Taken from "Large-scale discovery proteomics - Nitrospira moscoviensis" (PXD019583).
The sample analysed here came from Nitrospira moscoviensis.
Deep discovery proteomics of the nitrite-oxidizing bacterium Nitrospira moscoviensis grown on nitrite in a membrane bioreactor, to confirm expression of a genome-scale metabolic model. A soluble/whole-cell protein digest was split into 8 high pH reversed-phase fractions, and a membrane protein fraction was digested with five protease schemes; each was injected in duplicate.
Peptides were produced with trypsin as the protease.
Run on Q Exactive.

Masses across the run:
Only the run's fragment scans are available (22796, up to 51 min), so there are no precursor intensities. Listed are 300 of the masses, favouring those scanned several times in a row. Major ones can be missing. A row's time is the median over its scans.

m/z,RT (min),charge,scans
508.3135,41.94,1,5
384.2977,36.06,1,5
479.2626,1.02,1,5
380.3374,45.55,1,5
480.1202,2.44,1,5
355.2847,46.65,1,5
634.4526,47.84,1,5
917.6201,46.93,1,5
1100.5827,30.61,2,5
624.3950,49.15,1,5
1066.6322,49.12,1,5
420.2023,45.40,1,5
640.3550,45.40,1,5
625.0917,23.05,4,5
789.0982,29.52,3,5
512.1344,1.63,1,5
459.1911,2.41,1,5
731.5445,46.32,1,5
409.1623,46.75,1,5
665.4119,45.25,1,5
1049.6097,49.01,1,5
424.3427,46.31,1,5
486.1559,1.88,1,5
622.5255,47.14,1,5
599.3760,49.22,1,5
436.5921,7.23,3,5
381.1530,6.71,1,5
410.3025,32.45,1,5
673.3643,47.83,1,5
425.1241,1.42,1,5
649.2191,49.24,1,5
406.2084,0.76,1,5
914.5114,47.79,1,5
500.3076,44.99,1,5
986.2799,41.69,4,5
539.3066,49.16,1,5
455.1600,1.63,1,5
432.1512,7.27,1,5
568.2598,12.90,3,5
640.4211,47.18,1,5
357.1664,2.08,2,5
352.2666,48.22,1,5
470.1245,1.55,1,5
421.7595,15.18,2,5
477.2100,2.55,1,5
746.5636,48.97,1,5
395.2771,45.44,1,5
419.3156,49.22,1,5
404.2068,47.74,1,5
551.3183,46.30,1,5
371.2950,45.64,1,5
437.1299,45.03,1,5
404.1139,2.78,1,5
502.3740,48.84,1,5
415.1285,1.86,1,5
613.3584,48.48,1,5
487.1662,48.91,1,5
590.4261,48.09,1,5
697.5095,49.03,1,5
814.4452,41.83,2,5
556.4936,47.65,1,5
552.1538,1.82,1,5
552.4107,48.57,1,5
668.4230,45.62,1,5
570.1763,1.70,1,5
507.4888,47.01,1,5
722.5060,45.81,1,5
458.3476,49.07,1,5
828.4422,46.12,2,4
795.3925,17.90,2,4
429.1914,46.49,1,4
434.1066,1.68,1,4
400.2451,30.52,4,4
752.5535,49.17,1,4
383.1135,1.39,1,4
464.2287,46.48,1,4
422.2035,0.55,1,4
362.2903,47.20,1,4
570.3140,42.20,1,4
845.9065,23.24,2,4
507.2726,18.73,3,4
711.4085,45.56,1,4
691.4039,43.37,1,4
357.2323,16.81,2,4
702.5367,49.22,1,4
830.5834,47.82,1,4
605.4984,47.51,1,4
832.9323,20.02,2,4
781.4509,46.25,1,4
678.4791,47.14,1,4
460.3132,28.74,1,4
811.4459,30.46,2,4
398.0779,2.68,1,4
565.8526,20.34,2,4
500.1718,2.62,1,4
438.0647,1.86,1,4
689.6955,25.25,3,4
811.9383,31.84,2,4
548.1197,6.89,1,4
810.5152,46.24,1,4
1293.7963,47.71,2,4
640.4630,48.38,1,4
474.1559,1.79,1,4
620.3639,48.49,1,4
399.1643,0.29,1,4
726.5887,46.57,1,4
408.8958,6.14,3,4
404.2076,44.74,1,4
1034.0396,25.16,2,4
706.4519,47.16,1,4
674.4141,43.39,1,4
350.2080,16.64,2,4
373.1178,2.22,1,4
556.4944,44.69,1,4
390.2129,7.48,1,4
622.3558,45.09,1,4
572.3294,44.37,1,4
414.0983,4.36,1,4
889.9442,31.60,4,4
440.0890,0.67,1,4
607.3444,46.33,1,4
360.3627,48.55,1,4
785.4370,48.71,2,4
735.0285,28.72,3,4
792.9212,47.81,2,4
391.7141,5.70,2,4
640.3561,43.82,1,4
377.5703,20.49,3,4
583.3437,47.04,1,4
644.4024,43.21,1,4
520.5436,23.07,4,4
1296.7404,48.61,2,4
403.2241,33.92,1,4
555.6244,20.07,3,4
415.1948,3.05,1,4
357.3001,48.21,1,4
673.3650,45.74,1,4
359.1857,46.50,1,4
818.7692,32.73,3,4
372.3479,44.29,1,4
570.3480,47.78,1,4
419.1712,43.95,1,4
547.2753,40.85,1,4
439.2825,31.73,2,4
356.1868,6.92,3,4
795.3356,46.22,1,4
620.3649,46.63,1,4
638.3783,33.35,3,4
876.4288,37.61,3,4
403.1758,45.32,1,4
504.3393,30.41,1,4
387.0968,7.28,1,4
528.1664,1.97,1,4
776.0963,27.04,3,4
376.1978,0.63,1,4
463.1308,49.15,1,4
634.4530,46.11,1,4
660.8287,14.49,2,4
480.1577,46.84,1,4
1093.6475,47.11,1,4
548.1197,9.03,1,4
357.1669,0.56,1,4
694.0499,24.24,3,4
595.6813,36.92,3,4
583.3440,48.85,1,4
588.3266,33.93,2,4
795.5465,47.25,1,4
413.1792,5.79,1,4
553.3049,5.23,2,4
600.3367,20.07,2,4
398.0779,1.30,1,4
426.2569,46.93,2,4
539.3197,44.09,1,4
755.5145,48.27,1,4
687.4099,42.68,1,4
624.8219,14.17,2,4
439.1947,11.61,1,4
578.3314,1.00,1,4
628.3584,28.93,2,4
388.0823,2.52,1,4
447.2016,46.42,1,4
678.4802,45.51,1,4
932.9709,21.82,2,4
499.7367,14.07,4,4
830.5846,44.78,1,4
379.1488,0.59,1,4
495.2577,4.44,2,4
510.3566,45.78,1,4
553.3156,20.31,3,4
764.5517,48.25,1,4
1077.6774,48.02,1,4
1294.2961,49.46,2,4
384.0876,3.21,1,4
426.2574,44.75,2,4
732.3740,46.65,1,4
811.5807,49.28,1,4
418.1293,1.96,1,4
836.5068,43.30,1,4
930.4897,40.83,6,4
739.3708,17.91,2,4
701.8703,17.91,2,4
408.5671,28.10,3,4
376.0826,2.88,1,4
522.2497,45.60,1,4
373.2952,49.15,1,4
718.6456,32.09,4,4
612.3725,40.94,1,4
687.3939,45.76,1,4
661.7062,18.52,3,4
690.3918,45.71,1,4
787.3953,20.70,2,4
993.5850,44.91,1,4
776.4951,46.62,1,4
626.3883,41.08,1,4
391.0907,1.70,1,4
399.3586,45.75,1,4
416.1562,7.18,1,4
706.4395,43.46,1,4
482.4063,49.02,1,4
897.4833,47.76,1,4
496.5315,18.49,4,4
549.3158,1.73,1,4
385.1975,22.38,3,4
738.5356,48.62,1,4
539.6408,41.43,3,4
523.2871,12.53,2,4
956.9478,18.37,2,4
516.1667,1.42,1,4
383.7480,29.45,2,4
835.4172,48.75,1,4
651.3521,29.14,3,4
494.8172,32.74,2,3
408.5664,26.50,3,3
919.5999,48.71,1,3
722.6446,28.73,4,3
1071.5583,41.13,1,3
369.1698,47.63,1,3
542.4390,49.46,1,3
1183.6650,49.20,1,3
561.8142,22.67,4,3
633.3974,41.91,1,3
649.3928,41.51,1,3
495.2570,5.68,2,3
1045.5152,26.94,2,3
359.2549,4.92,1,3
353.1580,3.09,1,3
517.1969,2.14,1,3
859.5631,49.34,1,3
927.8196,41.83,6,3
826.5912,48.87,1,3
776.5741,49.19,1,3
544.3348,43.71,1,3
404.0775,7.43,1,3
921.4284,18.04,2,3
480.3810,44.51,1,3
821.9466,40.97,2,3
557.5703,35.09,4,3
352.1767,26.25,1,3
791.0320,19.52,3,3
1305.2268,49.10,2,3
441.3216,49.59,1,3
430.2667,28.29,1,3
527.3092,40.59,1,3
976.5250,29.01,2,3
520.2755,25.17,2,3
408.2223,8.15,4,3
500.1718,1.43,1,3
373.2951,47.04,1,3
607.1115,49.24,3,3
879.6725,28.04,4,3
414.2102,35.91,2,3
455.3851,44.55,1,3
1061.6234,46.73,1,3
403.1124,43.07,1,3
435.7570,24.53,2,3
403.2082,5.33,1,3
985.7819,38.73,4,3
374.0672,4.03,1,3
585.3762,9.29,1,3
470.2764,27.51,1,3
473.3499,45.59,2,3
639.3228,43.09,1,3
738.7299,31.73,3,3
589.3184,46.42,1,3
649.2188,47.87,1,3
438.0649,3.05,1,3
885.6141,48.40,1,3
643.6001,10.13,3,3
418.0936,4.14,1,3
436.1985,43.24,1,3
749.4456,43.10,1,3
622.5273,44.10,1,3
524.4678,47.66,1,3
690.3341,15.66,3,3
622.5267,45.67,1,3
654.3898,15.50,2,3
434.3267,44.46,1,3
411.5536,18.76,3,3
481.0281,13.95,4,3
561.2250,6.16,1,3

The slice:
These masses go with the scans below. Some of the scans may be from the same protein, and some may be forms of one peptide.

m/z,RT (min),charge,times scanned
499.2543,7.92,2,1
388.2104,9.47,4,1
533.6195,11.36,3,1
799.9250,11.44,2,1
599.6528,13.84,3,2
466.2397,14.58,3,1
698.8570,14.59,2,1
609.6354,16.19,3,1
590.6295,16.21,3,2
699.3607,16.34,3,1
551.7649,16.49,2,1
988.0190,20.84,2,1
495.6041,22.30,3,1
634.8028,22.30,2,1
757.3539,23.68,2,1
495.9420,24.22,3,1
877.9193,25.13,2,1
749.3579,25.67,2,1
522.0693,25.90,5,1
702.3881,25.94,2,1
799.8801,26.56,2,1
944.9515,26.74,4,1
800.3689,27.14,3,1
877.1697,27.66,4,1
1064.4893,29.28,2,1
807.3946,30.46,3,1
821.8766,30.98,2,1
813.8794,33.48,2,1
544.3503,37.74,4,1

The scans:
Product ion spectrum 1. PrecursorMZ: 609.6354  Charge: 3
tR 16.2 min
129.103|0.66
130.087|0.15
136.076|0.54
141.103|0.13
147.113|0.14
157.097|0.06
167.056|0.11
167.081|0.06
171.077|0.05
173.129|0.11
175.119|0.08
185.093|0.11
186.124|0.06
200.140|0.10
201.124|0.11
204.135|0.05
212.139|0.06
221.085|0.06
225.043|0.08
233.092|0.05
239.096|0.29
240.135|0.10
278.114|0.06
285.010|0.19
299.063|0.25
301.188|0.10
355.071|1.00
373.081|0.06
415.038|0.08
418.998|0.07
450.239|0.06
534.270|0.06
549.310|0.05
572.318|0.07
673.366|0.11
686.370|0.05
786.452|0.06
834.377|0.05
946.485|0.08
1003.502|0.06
Ranked matches:
* (+57.02)-AKYNPSYPYHVTMAK, 25%
* AK(+57.02)YNPSYPYHVTMAK, 10%
These differ only in where the modification sits.
From: Putative Nitrite oxidoreductase, alpha subunit (NITMOv2_4538, A0A0K2GJY5), if the peptide is right
Peak annotations (first sequence): 129.10: y1-H2O, 130.09: y1-NH3, 136.08: imm. Y, 147.11: y1, 200.14: y2-H2O, 201.12: y2-NH3, 240.14: b2-NH3, 450.24: y4, 534.27: b4, 549.31: y5, 686.37: y6, 946.49: y8

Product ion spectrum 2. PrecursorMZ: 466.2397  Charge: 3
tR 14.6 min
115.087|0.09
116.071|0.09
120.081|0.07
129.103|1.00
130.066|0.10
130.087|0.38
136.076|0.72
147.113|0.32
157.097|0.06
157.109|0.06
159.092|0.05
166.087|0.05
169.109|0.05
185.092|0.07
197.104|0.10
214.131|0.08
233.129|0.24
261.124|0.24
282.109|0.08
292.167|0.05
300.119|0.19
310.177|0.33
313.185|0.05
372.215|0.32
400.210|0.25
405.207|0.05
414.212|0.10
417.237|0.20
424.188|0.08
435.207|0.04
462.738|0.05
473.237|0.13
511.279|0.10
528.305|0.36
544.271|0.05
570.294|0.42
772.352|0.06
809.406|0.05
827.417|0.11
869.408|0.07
Ranked matches:
* RGWKPSDPYYK, 99%
From: Putative Nitrite oxidoreductase, alpha subunit (NITMOv2_4538, A0A0K2GJY5)
Peak annotations: 129.10: y1-H2O, 130.09: y1-NH3, 136.08: imm. Y, 147.11: y1, 157.10: int(PS-CO), 159.09: imm. W, 185.09: int(PS), 197.10: b2-NH3, 214.13: b2, 233.13: int(PY-CO), 261.12: int(PY), 282.11: int(PSD-H2O), 292.17: y2-H2O, 300.12: int(PSD), 310.18: y2, 313.19: b5^2+, 372.22: a3, 400.21: b3, 405.21: b7-H2O^2+, 414.21: b7^2+, 424.19: int(PYY), 435.21: y7^2+, 462.74: b8^2+, 473.24: y3, 511.28: b4-NH3, 528.31: b4, 544.27: b9^2+, 570.29: y4, 772.35: y6, 809.41: b7-H2O, 827.42: b7, 869.41: y7

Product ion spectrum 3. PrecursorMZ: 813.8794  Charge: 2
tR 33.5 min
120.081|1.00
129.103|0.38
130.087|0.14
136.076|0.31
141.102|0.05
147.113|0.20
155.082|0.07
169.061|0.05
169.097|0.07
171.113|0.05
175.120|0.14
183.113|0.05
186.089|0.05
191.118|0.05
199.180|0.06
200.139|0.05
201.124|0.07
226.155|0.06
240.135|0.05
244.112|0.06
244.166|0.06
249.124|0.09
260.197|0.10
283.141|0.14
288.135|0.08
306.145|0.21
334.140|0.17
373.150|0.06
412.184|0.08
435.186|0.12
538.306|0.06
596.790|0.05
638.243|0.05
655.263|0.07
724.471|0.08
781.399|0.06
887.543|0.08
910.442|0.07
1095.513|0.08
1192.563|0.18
Ranked matches:
* (+27.99)-TGFTPGQENEFMIK, 85%
From: Putative Nitrite oxidoreductase, alpha subunit (NITMOv2_4538, A0A0K2GJY5)
Peak annotations: 120.08: imm. F, 129.10: y1-H2O, 130.09: y1-NH3, 147.11: y1, 155.08: int(PG), 169.06: b2-H2O, 186.09: int(GQ), 249.12: int(FT), 260.20: y2, 283.14: int(PGQ), 306.15: a3, 334.14: b3, 412.18: int(PGQE), 435.19: b4, 538.31: y4, 596.79: y10^2+, 781.40: y6, 910.44: y7, 1095.51: y9, 1192.56: y10

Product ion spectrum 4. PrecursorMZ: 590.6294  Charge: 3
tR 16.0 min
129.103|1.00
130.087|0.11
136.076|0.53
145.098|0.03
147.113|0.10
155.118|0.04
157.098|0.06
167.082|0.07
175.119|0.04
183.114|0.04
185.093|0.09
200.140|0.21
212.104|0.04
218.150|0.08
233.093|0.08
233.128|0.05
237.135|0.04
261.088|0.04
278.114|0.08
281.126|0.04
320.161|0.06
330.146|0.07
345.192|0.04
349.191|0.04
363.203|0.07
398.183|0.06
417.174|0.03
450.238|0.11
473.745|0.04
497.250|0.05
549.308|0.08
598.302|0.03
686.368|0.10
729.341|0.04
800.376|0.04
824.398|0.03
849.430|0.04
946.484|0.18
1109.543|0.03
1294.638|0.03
Ranked matches:
* AKYNPSYPYHVTMAK, 99%
From: Putative Nitrite oxidoreductase, alpha subunit (NITMOv2_4538, A0A0K2GJY5)
Peak annotations: 129.10: y1-H2O, 130.09: y1-NH3, 136.08: imm. Y, 147.11: y1, 157.10: int(PS-CO), 167.08: int(PS-H2O), 183.11: b2-NH3, 185.09: int(PS), 200.14: b2, 212.10: int(NP), 218.15: y2, 237.14: int(HV), 278.11: int(YN), 345.19: b3-H2O, 349.19: y3, 363.20: b3, 398.18: int(PYH), 450.24: y4, 473.75: y8^2+, 497.25: int(PYHV), 549.31: y5, 598.30: int(PYHVT), 686.37: y6, 729.34: int(PYHVTM), 824.40: b7, 849.43: y7, 946.48: y8, 1109.54: y9

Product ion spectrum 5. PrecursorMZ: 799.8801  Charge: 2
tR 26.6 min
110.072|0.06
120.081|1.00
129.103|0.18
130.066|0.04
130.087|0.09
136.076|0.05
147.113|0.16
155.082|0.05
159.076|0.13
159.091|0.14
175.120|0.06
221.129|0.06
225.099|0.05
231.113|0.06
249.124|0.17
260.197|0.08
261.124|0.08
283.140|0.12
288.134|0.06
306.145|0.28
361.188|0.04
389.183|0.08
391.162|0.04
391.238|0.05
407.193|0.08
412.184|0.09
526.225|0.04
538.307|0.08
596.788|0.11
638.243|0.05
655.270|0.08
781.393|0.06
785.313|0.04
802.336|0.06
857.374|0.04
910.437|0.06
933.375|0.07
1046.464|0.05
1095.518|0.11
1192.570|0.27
Compared with scan 3, the neutral mass is about 28.00 Da lighter. Shared peaks include scan 3's y1, y2, y4, y6, y7, y9, y10 and y10^2+. Shifted by that mass: that scan's b3 to 306.15, b4 to 407.19.
Ranked matches:
* TGFTPGQENEFMIK, 99%
From: Putative Nitrite oxidoreductase, alpha subunit (NITMOv2_4538, A0A0K2GJY5)
Peak annotations: 120.08: imm. F, 129.10: y1-H2O, 130.09: y1-NH3, 147.11: y1, 155.08: int(PG), 159.08: b2, 221.13: int(FT-CO), 231.11: int(FT-H2O), 249.12: int(FT), 260.20: y2, 283.14: int(PGQ), 288.13: b3-H2O, 306.15: b3, 389.18: b4-H2O, 391.16: int(NEF), 391.24: y3, 407.19: b4, 412.18: int(PGQE), 526.23: int(PGQEN), 538.31: y4, 596.79: y10^2+, 655.27: int(PGQENE), 781.39: y6, 910.44: y7, 1095.52: y9, 1192.57: y10

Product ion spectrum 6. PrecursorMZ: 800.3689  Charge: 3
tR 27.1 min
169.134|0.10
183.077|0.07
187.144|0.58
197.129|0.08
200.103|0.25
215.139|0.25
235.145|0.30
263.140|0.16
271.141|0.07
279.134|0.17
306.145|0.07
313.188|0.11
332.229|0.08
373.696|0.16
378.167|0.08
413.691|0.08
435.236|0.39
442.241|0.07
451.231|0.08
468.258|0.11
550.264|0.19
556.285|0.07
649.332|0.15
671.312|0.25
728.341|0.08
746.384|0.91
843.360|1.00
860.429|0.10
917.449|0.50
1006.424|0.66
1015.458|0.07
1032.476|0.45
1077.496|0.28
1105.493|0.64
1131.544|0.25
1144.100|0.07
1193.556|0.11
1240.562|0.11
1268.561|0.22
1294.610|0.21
Ranked matches:
* DRGINDGDYVYVDGNPVDRPY, 99%
From: Putative Nitrite oxidoreductase, alpha subunit (NITMOv2_4538, A0A0K2GJY5)
Peak annotations: 169.13: int(PV-CO), 197.13: int(PV), 235.15: int(YV-CO), 263.14: int(YV), 279.13: y2, 373.70: y6^2+, 378.17: int(DYV), 435.24: y3, 442.24: b4, 468.26: int(PVDR), 550.26: y4, 556.29: b5, 649.33: y5, 671.31: b6, 728.34: b7, 746.38: y6, 843.36: b8, 860.43: y7, 917.45: y8, 1006.42: b9, 1015.46: y9-NH3, 1032.48: y9, 1077.50: a10, 1105.49: b10, 1131.54: y10, 1240.56: a11, 1268.56: b11, 1294.61: y11

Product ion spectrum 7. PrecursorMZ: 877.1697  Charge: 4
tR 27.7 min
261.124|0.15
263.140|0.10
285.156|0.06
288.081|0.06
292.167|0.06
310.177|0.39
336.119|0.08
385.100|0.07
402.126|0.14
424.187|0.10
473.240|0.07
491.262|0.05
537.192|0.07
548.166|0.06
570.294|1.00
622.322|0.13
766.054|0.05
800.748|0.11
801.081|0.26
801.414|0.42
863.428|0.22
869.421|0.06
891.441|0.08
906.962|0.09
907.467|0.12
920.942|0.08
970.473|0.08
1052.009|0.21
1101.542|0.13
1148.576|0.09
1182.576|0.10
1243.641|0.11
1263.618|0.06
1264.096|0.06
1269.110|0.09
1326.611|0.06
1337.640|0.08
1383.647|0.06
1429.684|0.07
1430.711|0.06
Compared with scan 2, the neutral mass is about 2108.95 Da heavier. The peaks in common include scan 2's y2, y3 and y4.
Ranked matches:
* GINDGDYVYVDGNPVDRPYRGWKPSDPYYK, 60%
From: Putative Nitrite oxidoreductase, alpha subunit (NITMOv2_4538, A0A0K2GJY5), if the peptide is right
Peak annotations: 285.16: b3, 288.08: int(DGD), 292.17: y2-H2O, 310.18: y2, 336.12: int(GDY), 402.13: int(NDGD), 424.19: int(PYY), 473.24: y3, 570.29: y4, 891.44: y22^3+, 906.96: y14^2+, 907.47: y14^2+ M+1

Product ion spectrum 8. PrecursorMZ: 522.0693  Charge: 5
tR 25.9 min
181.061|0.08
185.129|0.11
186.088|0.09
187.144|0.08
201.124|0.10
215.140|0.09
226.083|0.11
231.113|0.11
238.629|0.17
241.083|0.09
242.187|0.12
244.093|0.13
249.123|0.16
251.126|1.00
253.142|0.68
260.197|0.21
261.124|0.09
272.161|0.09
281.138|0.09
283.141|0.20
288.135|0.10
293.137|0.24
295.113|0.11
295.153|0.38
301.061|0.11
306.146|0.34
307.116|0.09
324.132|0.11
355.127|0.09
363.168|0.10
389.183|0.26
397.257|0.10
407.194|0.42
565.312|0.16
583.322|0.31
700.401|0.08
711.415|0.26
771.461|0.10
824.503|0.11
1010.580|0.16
Against scan 5, this peptide measures about 1007.56 Da heavier. Recurring here: that scan's b3, b4 and y2.
Ranked matches:
* TGFTPGQENEFM(+15.99)IKWLKGEHIK, 90%
From: Putative Nitrite oxidoreductase, alpha subunit (NITMOv2_4538, A0A0K2GJY5)
Peak annotations: 242.19: y2-H2O, 260.20: y2, 283.14: int(PGQ), 288.14: b3-H2O, 306.15: b3, 324.13: int(GEH), 389.18: b4-H2O, 397.26: y3, 407.19: b4, 565.31: y5-H2O, 583.32: y5, 711.42: y6, 824.50: y7, 1010.58: y8

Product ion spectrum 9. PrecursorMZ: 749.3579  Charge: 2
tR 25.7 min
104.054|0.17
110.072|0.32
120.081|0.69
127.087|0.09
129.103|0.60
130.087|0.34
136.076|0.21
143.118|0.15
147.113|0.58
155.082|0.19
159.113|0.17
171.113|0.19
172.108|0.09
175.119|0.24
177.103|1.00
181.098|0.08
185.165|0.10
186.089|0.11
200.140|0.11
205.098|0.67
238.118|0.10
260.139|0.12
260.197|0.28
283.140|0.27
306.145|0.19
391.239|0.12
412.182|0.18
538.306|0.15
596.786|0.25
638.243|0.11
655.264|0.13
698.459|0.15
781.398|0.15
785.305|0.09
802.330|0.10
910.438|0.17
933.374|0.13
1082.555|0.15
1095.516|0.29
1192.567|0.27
Against scan 5, this peptide measures about 101.04 Da lighter. Recurring here: that scan's y2, y3, y4, y6, y7, y9, y10 and y10^2+. Moved by the same mass: scan 5's b3 to 205.10 (b2 here), b4 to 306.15 (b3 here).
Ranked matches:
* GFTPGQENEFMIK, 99%
From: Putative Nitrite oxidoreductase, alpha subunit (NITMOv2_4538, A0A0K2GJY5)
Peak annotations: 104.05: imm. M, 120.08: imm. F, 127.09: int(PG-CO), 129.10: y1-H2O, 130.09: y1-NH3, 147.11: y1, 155.08: int(PG), 177.10: a2, 186.09: int(GQ), 205.10: b2, 260.20: y2, 283.14: int(PGQ), 306.15: b3, 391.24: y3, 412.18: int(PGQE), 538.31: y4, 596.79: y10^2+, 781.40: y6, 910.44: y7, 1095.52: y9, 1192.57: y10

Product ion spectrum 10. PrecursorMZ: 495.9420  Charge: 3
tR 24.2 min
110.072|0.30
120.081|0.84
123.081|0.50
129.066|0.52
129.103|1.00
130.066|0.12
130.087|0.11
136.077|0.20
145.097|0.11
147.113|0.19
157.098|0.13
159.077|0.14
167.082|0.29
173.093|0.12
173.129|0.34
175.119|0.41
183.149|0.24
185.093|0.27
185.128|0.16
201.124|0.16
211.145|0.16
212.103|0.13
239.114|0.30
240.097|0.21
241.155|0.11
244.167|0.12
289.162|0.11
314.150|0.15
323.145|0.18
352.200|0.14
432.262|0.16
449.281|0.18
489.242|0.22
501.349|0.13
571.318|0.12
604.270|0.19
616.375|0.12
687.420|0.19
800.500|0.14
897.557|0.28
Ranked matches:
* EQPSFPLADVVKR, 99%
From: Uncharacterized protein (NITMOv2_2242, A0A0K2GCI4)
Peak annotations: 120.08: imm. F, 175.12: y1, 240.10: b2-H2O, 449.28: y8^2+, 501.35: y4, 616.38: y5, 687.42: y6, 800.50: y7, 897.56: y8

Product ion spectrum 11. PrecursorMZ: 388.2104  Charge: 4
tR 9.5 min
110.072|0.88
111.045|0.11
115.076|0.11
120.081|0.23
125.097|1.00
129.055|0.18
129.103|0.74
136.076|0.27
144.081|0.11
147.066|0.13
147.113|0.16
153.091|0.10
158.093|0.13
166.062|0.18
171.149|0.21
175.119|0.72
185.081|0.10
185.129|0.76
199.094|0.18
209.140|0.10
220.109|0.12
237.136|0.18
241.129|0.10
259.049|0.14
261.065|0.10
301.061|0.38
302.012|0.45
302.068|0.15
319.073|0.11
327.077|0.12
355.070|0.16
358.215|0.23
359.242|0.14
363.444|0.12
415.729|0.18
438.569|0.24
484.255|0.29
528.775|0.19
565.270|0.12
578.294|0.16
Ranked matches:
* VHTRPEDRAEALR, 99%
From: Acetolactate synthase small subunit (ilvH, A0A0K2G8V2)
Peak annotations: 110.07: imm. H, 158.09: y1-NH3, 175.12: y1, 209.14: a2, 237.14: b2, 358.22: y6^2+, 359.24: y3, 363.44: y12^4+, 415.73: y7^2+, 438.57: y11^3+, 484.26: y12^3+, 528.78: y9^2+

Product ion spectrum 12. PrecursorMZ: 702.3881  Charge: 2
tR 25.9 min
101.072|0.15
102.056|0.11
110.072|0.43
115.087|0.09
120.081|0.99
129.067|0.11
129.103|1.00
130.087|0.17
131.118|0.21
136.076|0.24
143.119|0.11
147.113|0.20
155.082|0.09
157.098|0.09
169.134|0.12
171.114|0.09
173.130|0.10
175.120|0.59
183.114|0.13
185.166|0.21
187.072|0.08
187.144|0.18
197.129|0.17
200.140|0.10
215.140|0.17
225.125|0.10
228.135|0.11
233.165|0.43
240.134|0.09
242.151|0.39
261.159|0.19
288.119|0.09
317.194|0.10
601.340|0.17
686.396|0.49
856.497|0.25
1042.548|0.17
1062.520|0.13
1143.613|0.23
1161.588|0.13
Ranked matches:
* FLTGEGIGALQAAR, 90%
From: Putative Cytochrome c (NITMOv2_0739, A0A0K2G8B3)
Peak annotations: 101.07: imm. Q, 102.06: imm. E, 120.08: imm. F, 175.12: y1, 228.14: int(GIG), 233.17: a2, 242.15: int(IGA), 261.16: b2, 288.12: int(TGE), 317.19: y3, 686.40: y7, 856.50: y9, 1042.55: y11, 1143.61: y12

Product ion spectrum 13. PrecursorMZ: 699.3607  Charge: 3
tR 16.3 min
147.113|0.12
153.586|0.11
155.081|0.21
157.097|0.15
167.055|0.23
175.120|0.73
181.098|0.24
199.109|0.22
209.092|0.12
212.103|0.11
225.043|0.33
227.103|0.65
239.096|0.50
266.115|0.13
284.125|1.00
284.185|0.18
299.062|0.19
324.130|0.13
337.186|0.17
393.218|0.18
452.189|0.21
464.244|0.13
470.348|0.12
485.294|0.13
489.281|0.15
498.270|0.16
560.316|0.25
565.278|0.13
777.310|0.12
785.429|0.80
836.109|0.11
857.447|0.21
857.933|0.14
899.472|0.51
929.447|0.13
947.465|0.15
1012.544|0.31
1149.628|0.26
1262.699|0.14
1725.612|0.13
Ranked matches:
* (+27.99)-TPGVGEHQLHINPQAAKDR, 85%
From: Putative Nitrite oxidoreductase, alpha subunit (NITMOv2_4538, A0A0K2GJY5)
Peak annotations: 155.08: int(PG), 157.10: int(GV), 175.12: y1, 199.11: a2, 209.09: b2-H2O, 212.10: int(NP), 227.10: b2, 266.12: b3-H2O, 284.13: b3, 324.13: int(GEH), 393.22: y7^2+, 452.19: int(GEHQ), 489.28: y4, 498.27: y9-NH3^2+, 560.32: y5, 785.43: y7, 857.45: y15^2+, 899.47: y8, 929.45: b9-H2O, 947.47: b9, 1012.54: y9, 1149.63: y10, 1262.70: y11

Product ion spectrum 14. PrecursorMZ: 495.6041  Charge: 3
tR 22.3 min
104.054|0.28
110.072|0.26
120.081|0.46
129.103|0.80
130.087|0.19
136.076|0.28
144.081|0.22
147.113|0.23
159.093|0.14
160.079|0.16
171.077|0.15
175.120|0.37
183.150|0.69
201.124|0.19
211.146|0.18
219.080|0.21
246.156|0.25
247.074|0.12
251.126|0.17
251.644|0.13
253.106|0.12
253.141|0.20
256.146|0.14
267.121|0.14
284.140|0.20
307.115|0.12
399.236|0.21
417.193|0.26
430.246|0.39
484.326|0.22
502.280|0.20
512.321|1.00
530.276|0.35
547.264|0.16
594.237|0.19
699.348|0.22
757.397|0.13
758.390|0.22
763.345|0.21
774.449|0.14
Ranked matches:
* KGGVGLPIEGM(+15.99)PWK, 90%
From: Putative Cytochrome c (NITMOv2_0739, A0A0K2G8B3)
Peak annotations: 104.05: imm. M, 129.10: y1-H2O, 130.09: y1-NH3, 147.11: y1, 159.09: imm. W, 399.24: b5, 430.25: y3, 484.33: a6, 512.32: b6, 699.35: y6-CH4SO, 763.35: y6

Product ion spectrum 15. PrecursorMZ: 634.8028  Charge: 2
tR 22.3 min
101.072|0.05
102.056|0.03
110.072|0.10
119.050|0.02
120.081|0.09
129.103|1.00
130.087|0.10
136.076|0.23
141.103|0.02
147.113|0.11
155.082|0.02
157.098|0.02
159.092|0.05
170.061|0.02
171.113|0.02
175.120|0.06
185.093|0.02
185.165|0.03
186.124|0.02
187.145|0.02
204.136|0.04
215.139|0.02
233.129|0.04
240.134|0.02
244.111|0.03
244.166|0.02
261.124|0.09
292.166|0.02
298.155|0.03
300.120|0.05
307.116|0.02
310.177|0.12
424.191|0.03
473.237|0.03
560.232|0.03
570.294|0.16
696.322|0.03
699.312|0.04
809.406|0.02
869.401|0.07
Against scan 2, this peptide measures about 128.11 Da lighter. The peaks in common include scan 2's y1, y2, y3, y4 and y7. Shifted by that mass: scan 2's b7 to 699.31 (b6 here).
Ranked matches:
* (+27.99)-GWKPSDPYYK, 85%
From: Putative Nitrite oxidoreductase, alpha subunit (NITMOv2_4538, A0A0K2GJY5)
Peak annotations: 129.10: y1-H2O, 130.09: y1-NH3, 136.08: imm. Y, 147.11: y1, 159.09: imm. W, 244.11: a2, 292.17: y2-H2O, 300.12: int(PSD), 310.18: y2, 424.19: int(PYY), 473.24: y3, 570.29: y4, 699.31: b6, 869.40: y7

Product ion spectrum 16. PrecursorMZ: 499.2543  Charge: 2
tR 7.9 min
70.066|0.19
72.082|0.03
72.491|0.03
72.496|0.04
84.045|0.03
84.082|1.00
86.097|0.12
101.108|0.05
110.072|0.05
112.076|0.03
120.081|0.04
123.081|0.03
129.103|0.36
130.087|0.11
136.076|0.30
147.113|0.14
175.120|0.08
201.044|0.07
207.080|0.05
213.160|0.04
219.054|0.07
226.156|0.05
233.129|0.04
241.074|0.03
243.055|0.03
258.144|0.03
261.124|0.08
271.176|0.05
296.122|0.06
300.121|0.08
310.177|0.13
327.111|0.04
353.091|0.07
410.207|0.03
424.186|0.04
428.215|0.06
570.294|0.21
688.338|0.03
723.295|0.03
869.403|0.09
Against scan 2, the neutral mass is about 399.20 Da lighter. Shared peaks include scan 2's y1, y2, y4 and y7. Shifted by that mass: that scan's b7 to 428.22 (b4 here).
Ranked matches:
* KPSDPYYK, 98%
From: Putative Nitrite oxidoreductase, alpha subunit (NITMOv2_4538, A0A0K2GJY5)
Peak annotations: 70.07: imm. P, 84.08: imm. K-NH3, 101.11: a1, 129.10: y1-H2O, 130.09: y1-NH3, 136.08: imm. Y, 147.11: y1, 226.16: b2, 300.12: int(PSD), 310.18: y2, 410.21: b4-H2O, 424.19: int(PYY), 428.22: b4, 570.29: y4, 688.34: b6, 869.40: y7

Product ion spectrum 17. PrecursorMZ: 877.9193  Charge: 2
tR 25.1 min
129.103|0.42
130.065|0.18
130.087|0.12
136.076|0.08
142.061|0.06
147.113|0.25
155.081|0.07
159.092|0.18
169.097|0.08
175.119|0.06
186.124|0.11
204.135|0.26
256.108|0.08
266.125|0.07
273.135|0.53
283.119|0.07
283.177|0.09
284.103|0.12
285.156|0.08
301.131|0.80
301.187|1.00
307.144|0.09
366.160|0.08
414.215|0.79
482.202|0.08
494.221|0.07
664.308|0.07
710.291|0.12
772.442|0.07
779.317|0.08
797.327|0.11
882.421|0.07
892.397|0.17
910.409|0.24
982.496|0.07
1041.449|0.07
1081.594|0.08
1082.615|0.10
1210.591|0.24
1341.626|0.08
Ranked matches:
* NWLMPMHQTDSLPGK, 90%
From: Putative Nitrite oxidoreductase, alpha subunit (NITMOv2_4538, A0A0K2GJY5)
Peak annotations: 129.10: y1-H2O, 130.09: y1-NH3, 147.11: y1, 155.08: int(PG), 159.09: imm. W, 186.12: y2-H2O, 204.14: y2, 266.13: int(HQ), 273.14: a2, 283.12: b2-H2O, 283.18: y3-H2O, 284.10: b2-NH3, 301.13: b2, 301.19: y3, 366.16: int(PMH), 414.22: b3, 482.20: int(HQTD), 494.22: int(PMHQ), 710.29: int(PMHQTD), 892.40: b7-H2O, 910.41: b7, 982.50: y9, 1210.59: y11, 1341.63: y12

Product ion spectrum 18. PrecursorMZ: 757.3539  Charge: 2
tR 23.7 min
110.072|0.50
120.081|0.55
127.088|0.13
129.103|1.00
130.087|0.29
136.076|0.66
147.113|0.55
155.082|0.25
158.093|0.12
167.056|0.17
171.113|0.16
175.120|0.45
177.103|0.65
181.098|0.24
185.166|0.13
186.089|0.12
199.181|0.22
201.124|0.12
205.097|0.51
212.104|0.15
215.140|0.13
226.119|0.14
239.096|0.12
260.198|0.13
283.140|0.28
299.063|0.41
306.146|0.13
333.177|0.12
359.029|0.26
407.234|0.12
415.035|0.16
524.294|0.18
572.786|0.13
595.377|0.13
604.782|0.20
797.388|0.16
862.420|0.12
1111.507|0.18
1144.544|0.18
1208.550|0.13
Against scan 9, the neutral mass is about 15.99 Da heavier. Shared peaks include that scan's b2, b3, y1 and y2. Shifted by that mass, divided by the ion's charge: scan 9's y3 to 407.23, y6 to 797.39, y9 to 1111.51, y10 to 1208.55, y10^2+ to 604.78.
Ranked matches:
* GFTPGQENEFM(+15.99)IK, 99%
From: Putative Nitrite oxidoreductase, alpha subunit (NITMOv2_4538, A0A0K2GJY5)
Peak annotations: 120.08: imm. F, 129.10: y1-H2O, 130.09: y1-NH3, 147.11: y1, 177.10: a2, 205.10: b2, 260.20: y2, 283.14: int(PGQ), 306.15: b3, 407.23: y3, 572.79: y10-CH4SO^2+, 604.78: y10^2+, 797.39: y6, 1111.51: y9, 1208.55: y10

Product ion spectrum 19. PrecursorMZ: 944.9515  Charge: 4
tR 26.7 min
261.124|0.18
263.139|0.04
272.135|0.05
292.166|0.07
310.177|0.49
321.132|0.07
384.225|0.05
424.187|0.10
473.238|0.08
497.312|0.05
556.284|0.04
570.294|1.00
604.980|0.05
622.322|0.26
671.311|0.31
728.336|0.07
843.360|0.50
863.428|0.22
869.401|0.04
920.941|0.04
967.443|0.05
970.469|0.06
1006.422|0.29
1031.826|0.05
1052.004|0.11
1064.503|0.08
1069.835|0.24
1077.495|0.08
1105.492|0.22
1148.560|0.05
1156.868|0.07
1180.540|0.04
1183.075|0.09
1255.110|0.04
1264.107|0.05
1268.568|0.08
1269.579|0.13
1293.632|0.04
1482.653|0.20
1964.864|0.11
Relative to scan 6, the neutral mass is about 1377.69 Da heavier. The peaks in common include that scan's b5, b6, b7, b8, b9, b10 and b11.
Ranked matches:
* DRGINDGDYVYVDGNPVDRPYRGWKPSDPYYK, 90%
From: Putative Nitrite oxidoreductase, alpha subunit (NITMOv2_4538, A0A0K2GJY5)
Peak annotations: 261.12: int(PY), 263.14: int(YV), 272.14: b2, 292.17: y2-H2O, 310.18: y2, 424.19: int(PYY), 473.24: y3, 556.28: b5, 570.29: y4, 604.98: y14^3+, 671.31: b6, 728.34: b7, 843.36: b8, 869.40: y7, 1006.42: b9, 1069.84: b28^3+, 1077.50: a10, 1105.49: b10, 1255.11: y21^2+, 1268.57: b11, 1482.65: b13, 1964.86: b18

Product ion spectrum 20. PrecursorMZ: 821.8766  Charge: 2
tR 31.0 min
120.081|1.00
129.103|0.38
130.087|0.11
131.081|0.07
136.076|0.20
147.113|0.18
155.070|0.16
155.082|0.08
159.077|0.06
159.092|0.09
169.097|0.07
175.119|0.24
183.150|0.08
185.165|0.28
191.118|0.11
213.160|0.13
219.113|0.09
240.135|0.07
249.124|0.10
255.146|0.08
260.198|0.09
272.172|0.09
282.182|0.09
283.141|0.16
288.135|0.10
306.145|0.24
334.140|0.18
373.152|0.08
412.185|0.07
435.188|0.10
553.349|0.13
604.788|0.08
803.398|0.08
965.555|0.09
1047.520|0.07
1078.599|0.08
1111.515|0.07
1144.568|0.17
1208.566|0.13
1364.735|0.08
Ranked matches:
* TGFT(+27.99)PGQENEFM(+15.99)IK, 25%
* (+27.99)-TGFTPGQENEFM(+15.99)IK, 10%
These differ only in where the modification sits.
From: Putative Nitrite oxidoreductase, alpha subunit (NITMOv2_4538, A0A0K2GJY5), if the peptide is right
Peak annotations (first sequence): 120.08: imm. F, 129.10: y1-H2O, 130.09: y1-NH3, 131.08: a2, 147.11: y1, 159.08: b2, 260.20: y2, 283.14: int(PGQ), 288.14: b3-H2O, 306.15: b3, 334.14: int(GFT(+27.99)), 412.19: int(T(+27.99)PGQ), 435.19: b4, 604.79: y10^2+, 1047.52: y9-CH4SO, 1111.52: y9, 1144.57: y10-CH4SO, 1208.57: y10

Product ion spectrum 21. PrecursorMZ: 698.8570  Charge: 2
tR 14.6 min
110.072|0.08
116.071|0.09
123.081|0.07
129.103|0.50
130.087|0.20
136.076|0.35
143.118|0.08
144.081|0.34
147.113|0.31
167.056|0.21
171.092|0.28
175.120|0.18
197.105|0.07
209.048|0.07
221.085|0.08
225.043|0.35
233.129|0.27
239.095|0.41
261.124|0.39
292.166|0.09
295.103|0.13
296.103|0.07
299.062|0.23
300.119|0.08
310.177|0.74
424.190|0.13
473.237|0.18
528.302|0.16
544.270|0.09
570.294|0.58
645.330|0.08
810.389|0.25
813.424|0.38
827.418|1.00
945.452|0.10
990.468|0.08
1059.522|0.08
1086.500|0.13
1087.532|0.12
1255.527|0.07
Same neutral mass as scan 2, at another charge and at about the same time. The peaks in common include scan 2's b4, b7, b9^2+, y1, y2, y3 and y4.
Ranked matches:
* RGWKPSDPYYK, 99%
From: Putative Nitrite oxidoreductase, alpha subunit (NITMOv2_4538, A0A0K2GJY5)
Peak annotations: 129.10: y1-H2O, 130.09: y1-NH3, 136.08: imm. Y, 147.11: y1, 197.11: b2-NH3, 233.13: int(PY-CO), 261.12: int(PY), 292.17: y2-H2O, 300.12: int(PSD), 310.18: y2, 424.19: int(PYY), 473.24: y3, 528.30: b4, 544.27: b9^2+, 570.29: y4, 810.39: b7-NH3, 827.42: b7, 1087.53: b9

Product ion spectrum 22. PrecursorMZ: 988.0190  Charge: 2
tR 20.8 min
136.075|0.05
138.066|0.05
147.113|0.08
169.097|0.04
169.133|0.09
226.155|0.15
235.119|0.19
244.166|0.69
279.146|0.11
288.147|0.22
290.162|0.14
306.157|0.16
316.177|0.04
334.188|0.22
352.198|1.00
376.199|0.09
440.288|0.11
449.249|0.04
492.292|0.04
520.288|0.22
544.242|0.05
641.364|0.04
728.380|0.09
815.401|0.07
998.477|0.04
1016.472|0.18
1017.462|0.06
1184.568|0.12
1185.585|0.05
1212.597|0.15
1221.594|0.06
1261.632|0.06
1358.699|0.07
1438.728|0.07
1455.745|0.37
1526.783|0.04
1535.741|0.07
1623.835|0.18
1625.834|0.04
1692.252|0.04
Ranked matches:
* TIHPAPPGEYTGLSNPVPK, 99%
From: Putative Cytochrome c (NITMOv2_0739, A0A0K2G8B3)
Peak annotations: 136.08: imm. Y, 147.11: y1, 169.10: int(PA), 226.16: y2-H2O, 235.12: int(HP), 244.17: y2, 306.16: int(HPA), 334.19: b3-H2O, 352.20: b3, 440.29: y4, 449.25: b4, 492.29: a5, 520.29: b5, 544.24: int(PPGEY), 641.36: y6, 728.38: y14^2+, 1221.59: b12, 1261.63: y12, 1358.70: y13, 1438.73: y14-NH3, 1455.75: y14, 1526.78: y15, 1535.74: b15, 1623.84: y16

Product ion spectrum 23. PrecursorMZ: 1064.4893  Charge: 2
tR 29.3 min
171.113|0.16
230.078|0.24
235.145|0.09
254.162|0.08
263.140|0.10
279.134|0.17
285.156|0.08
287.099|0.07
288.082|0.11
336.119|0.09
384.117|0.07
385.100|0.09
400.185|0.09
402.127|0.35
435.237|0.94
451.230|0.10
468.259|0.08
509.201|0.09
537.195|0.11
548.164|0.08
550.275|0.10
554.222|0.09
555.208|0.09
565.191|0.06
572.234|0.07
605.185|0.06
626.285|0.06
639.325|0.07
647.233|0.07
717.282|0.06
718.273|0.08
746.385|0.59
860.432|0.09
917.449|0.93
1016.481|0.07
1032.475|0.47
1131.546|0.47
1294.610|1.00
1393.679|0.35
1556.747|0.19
Compared with scan 6, this peptide measures about 271.12 Da lighter. The peaks in common include scan 6's y2, y3, y6, y7, y8, y9, y10 and y11. Shifted by that mass: that scan's b5 to 285.16 (b3 here), b6 to 400.19 (b4 here), b8 to 572.23 (b6 here).
Ranked matches:
* GINDGDYVYVDGNPVDRPY, 99%
From: Putative Nitrite oxidoreductase, alpha subunit (NITMOv2_4538, A0A0K2GJY5)
Peak annotations: 171.11: b2, 230.08: int(ND), 235.15: int(YV-CO), 254.16: int(RP), 263.14: int(YV), 279.13: y2, 285.16: b3, 287.10: int(NDG), 288.08: int(DGD), 336.12: int(GDY), 400.19: b4, 402.13: int(NDGD), 435.24: y3, 468.26: int(PVDR), 554.22: b6-H2O, 555.21: b6-NH3, 572.23: b6, 717.28: b7-H2O, 718.27: b7-NH3, 746.39: y6, 860.43: y7, 917.45: y8, 1032.48: y9, 1131.55: y10, 1294.61: y11, 1393.68: y12, 1556.75: y13

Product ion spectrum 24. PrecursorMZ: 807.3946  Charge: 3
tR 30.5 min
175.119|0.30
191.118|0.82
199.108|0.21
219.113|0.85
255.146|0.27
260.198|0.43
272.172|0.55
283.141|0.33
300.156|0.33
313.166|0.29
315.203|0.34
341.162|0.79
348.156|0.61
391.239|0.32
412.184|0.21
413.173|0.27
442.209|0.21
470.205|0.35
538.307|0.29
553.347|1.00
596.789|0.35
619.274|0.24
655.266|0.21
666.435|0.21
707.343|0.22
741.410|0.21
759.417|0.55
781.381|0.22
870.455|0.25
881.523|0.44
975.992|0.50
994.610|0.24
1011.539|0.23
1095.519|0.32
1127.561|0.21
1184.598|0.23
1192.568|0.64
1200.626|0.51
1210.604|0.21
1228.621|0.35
Against scan 5, this peptide measures about 821.42 Da heavier. Recurring here: scan 5's y2, y3, y4, y9, y10 and y10^2+. Moved by the same mass: scan 5's b3 to 1127.56 (b10 here), b4 to 1228.62 (b11 here).
Ranked matches:
* GPWEPVRTGFTPGQENEFMIK, 90%
From: Putative Nitrite oxidoreductase, alpha subunit (NITMOv2_4538, A0A0K2GJY5)
Peak annotations: 260.20: y2, 283.14: int(PGQ), 313.17: a3, 341.16: b3, 391.24: y3, 412.18: int(PGQE), 442.21: a4, 470.21: b4, 538.31: y4, 596.79: y10^2+, 655.27: int(PGQENE), 975.99: y17^2+, 1095.52: y9, 1127.56: b10, 1192.57: y10, 1200.63: a11, 1210.60: b11-H2O, 1228.62: b11

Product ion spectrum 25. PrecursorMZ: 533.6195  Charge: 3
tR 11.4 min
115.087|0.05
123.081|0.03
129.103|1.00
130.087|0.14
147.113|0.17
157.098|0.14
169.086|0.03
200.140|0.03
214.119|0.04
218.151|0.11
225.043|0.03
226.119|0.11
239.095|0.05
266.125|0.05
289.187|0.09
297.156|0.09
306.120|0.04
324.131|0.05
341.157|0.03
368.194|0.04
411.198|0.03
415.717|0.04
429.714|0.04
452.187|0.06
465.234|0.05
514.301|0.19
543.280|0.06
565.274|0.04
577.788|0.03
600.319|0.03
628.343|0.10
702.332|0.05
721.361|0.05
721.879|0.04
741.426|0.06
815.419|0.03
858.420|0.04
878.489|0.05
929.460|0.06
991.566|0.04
Ranked matches:
* GVGEHQLHINPQAAK, 99%
From: Putative Nitrite oxidoreductase, alpha subunit (NITMOv2_4538, A0A0K2GJY5)
Peak annotations: 129.10: a2, 130.09: y1-NH3, 147.11: y1, 157.10: b2, 200.14: y2-H2O, 214.12: b3, 218.15: y2, 226.12: int(PQ), 266.13: int(HQ), 289.19: y3, 297.16: int(PQA), 306.12: int(GEH-H2O), 324.13: int(GEH), 368.19: int(PQAA), 411.20: int(NPQA), 429.71: b8^2+, 452.19: int(GEHQ), 514.30: y5, 543.28: b10^2+, 628.34: y6, 721.36: b7, 721.88: y13^2+, 741.43: y7, 858.42: b8, 878.49: y8, 991.57: y9

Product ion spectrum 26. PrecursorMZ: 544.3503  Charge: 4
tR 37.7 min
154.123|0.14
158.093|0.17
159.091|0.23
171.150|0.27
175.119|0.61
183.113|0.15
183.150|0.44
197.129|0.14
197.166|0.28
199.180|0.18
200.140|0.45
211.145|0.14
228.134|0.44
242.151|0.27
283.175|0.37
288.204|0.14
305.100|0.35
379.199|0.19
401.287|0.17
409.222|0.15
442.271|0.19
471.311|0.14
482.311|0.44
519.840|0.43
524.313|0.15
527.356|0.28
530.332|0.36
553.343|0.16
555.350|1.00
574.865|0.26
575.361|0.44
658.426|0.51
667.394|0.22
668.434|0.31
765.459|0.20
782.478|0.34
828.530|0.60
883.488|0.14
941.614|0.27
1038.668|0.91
Ranked matches:
* KIEAIINLLQPLGIKELIR, 99%
From: Acetolactate synthase small subunit (ilvH, A0A0K2G8V2)
Peak annotations: 158.09: y1-NH3, 175.12: y1, 183.15: int(PL-CO), 200.14: int(IN-CO), 211.15: int(PL), 228.13: int(IN), 242.15: int(LQ), 288.20: y2, 401.29: y3, 442.27: b4, 471.31: y8^2+, 519.84: y9^2+, 527.36: a5, 530.33: y4, 555.35: b5, 574.87: y10-H2O^2+, 658.43: y5, 668.43: b6, 765.46: b7-NH3, 782.48: b7, 828.53: y7, 941.61: y8, 1038.67: y9

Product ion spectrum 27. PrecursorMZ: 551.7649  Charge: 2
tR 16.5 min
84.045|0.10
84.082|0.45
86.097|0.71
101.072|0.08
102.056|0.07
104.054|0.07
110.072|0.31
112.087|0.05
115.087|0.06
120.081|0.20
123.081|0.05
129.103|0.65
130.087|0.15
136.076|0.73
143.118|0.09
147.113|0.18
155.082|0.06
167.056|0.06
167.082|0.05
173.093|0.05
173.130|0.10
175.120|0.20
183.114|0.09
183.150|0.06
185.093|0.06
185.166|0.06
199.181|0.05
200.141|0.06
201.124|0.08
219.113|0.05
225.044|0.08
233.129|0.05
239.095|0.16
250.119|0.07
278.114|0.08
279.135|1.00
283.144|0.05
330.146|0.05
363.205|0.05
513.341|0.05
Ranked matches: no confident match

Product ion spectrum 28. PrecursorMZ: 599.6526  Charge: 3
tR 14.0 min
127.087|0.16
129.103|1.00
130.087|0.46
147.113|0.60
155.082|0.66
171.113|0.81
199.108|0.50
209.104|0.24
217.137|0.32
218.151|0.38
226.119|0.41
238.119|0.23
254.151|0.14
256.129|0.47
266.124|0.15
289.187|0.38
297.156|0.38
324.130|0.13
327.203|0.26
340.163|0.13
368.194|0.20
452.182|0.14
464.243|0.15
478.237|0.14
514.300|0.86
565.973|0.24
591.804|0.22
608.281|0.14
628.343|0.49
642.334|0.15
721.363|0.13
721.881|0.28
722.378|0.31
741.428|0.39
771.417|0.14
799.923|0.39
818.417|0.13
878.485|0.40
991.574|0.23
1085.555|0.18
Against scan 25, the neutral mass is about 198.10 Da heavier. Recurring here: that scan's y2, y3, y5, y6, y7, y8, y9 and y13^2+. Shifted by that mass, divided by the ion's charge: scan 25's b10^2+ to 642.33 (b12^2+ here).
Ranked matches:
* TPGVGEHQLHINPQAAK, 99%
From: Putative Nitrite oxidoreductase, alpha subunit (NITMOv2_4538, A0A0K2GJY5)
Peak annotations: 127.09: int(PG-CO), 129.10: y1-H2O, 130.09: y1-NH3, 147.11: y1, 155.08: int(PG), 171.11: a2, 199.11: b2, 218.15: y2, 226.12: int(PQ), 238.12: b3-H2O, 254.15: int(PGV), 256.13: b3, 266.12: int(HQ), 289.19: y3, 297.16: int(PQA), 324.13: int(GEH), 340.16: int(NPQ), 368.19: int(PQAA), 514.30: y5, 565.97: y16^3+, 628.34: y6, 642.33: b12^2+, 721.88: y13^2+, 722.38: y13^2+ M+1, 741.43: y7, 771.42: y14^2+, 799.92: y15^2+, 878.49: y8, 991.57: y9

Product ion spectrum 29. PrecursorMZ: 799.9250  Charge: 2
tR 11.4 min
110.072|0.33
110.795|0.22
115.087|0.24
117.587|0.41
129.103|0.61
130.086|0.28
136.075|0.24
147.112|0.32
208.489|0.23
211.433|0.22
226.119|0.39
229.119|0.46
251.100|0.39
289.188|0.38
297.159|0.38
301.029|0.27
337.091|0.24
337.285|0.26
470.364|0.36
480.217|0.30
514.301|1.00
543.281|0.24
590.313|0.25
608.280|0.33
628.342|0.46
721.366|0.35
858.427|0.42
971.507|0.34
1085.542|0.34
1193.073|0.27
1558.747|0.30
The same neutral mass as scan 25, at another charge and at about the same time. The peaks in common include that scan's b7, b8, b10^2+, y1, y3, y5 and y6.
Ranked matches:
* GVGEHQLHINPQAAK, 99%
From: Putative Nitrite oxidoreductase, alpha subunit (NITMOv2_4538, A0A0K2GJY5)
Peak annotations: 110.07: imm. H, 129.10: a2, 130.09: y1-NH3, 147.11: y1, 226.12: int(PQ), 289.19: y3, 480.22: b5, 514.30: y5, 543.28: b10^2+, 608.28: b6, 628.34: y6, 721.37: b7, 858.43: b8, 971.51: b9, 1085.54: b10

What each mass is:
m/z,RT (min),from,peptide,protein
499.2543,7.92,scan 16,KPSDPYYK,"Putative Nitrite oxidoreductase, alpha subunit (A0A0K2GJY5)"
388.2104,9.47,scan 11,VHTRPEDRAEALR,ilvH
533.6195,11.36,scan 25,GVGEHQLHINPQAAK,"Putative Nitrite oxidoreductase, alpha subunit (A0A0K2GJY5)"
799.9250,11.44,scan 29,GVGEHQLHINPQAAK,"Putative Nitrite oxidoreductase, alpha subunit (A0A0K2GJY5)"
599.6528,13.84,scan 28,TPGVGEHQLHINPQAAK,"Putative Nitrite oxidoreductase, alpha subunit (A0A0K2GJY5)"
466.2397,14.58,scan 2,RGWKPSDPYYK,"Putative Nitrite oxidoreductase, alpha subunit (A0A0K2GJY5)"
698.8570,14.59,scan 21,RGWKPSDPYYK,"Putative Nitrite oxidoreductase, alpha subunit (A0A0K2GJY5)"
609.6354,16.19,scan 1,(+57.02)-AKYNPSYPYHVTMAK (only a guess),"Putative Nitrite oxidoreductase, alpha subunit (A0A0K2GJY5), if the peptide is right"
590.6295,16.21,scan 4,AKYNPSYPYHVTMAK,"Putative Nitrite oxidoreductase, alpha subunit (A0A0K2GJY5)"
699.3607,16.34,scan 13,(+27.99)-TPGVGEHQLHINPQAAKDR,"Putative Nitrite oxidoreductase, alpha subunit (A0A0K2GJY5)"
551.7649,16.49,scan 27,unassigned,-
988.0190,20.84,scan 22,TIHPAPPGEYTGLSNPVPK,Putative Cytochrome c (A0A0K2G8B3)
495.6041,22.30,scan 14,KGGVGLPIEGM(+15.99)PWK,Putative Cytochrome c (A0A0K2G8B3)
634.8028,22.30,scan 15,(+27.99)-GWKPSDPYYK,"Putative Nitrite oxidoreductase, alpha subunit (A0A0K2GJY5)"
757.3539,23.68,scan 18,GFTPGQENEFM(+15.99)IK,"Putative Nitrite oxidoreductase, alpha subunit (A0A0K2GJY5)"
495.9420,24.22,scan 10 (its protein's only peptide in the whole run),EQPSFPLADVVKR,Uncharacterized protein (A0A0K2GCI4) (rests on one peptide)
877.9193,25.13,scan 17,NWLMPMHQTDSLPGK,"Putative Nitrite oxidoreductase, alpha subunit (A0A0K2GJY5)"
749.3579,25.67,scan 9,GFTPGQENEFMIK,"Putative Nitrite oxidoreductase, alpha subunit (A0A0K2GJY5)"
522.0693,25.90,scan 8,TGFTPGQENEFM(+15.99)IKWLKGEHIK,"Putative Nitrite oxidoreductase, alpha subunit (A0A0K2GJY5)"
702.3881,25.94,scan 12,FLTGEGIGALQAAR,Putative Cytochrome c (A0A0K2G8B3)
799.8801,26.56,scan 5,TGFTPGQENEFMIK,"Putative Nitrite oxidoreductase, alpha subunit (A0A0K2GJY5)"
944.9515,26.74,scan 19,DRGINDGDYVYVDGNPVDRPYRGWKPSDPYYK,"Putative Nitrite oxidoreductase, alpha subunit (A0A0K2GJY5)"
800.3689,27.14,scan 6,DRGINDGDYVYVDGNPVDRPY,"Putative Nitrite oxidoreductase, alpha subunit (A0A0K2GJY5)"
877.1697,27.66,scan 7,GINDGDYVYVDGNPVDRPYRGWKPSDPYYK (uncertain),"Putative Nitrite oxidoreductase, alpha subunit (A0A0K2GJY5), if the peptide is right"
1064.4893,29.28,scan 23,GINDGDYVYVDGNPVDRPY,"Putative Nitrite oxidoreductase, alpha subunit (A0A0K2GJY5)"
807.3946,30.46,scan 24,GPWEPVRTGFTPGQENEFMIK,"Putative Nitrite oxidoreductase, alpha subunit (A0A0K2GJY5)"
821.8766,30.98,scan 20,TGFT(+27.99)PGQENEFM(+15.99)IK (only a guess),"Putative Nitrite oxidoreductase, alpha subunit (A0A0K2GJY5), if the peptide is right"
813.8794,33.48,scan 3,(+27.99)-TGFTPGQENEFMIK,"Putative Nitrite oxidoreductase, alpha subunit (A0A0K2GJY5)"
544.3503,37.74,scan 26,KIEAIINLLQPLGIKELIR,ilvH

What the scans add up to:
- Scans 2, 3, 4, 5, 6, 8, 9, 13, 15, 16, 17, 18, 19, 21, 23, 24, 25, 28 and 29: 15 peptides of Putative Nitrite oxidoreductase, alpha subunit (NITMOv2_4538, A0A0K2GJY5). These scans cover residues 945-993, 1001-1015, 1059-1073 and 1114-1142 of its 1145 residues. Scans 1, 7 and 20 may belong here too.
- Scans 11 and 26: 2 peptides of Acetolactate synthase small subunit (ilvH, A0A0K2G8V2). These scans cover residues 91-103 and 130-148 of its 172 residues.
- Scans 12, 14 and 22: 3 peptides of Putative Cytochrome c (NITMOv2_0739, A0A0K2G8B3). These scans cover residues 69-82, 113-131 and 192-205 of its 239 residues.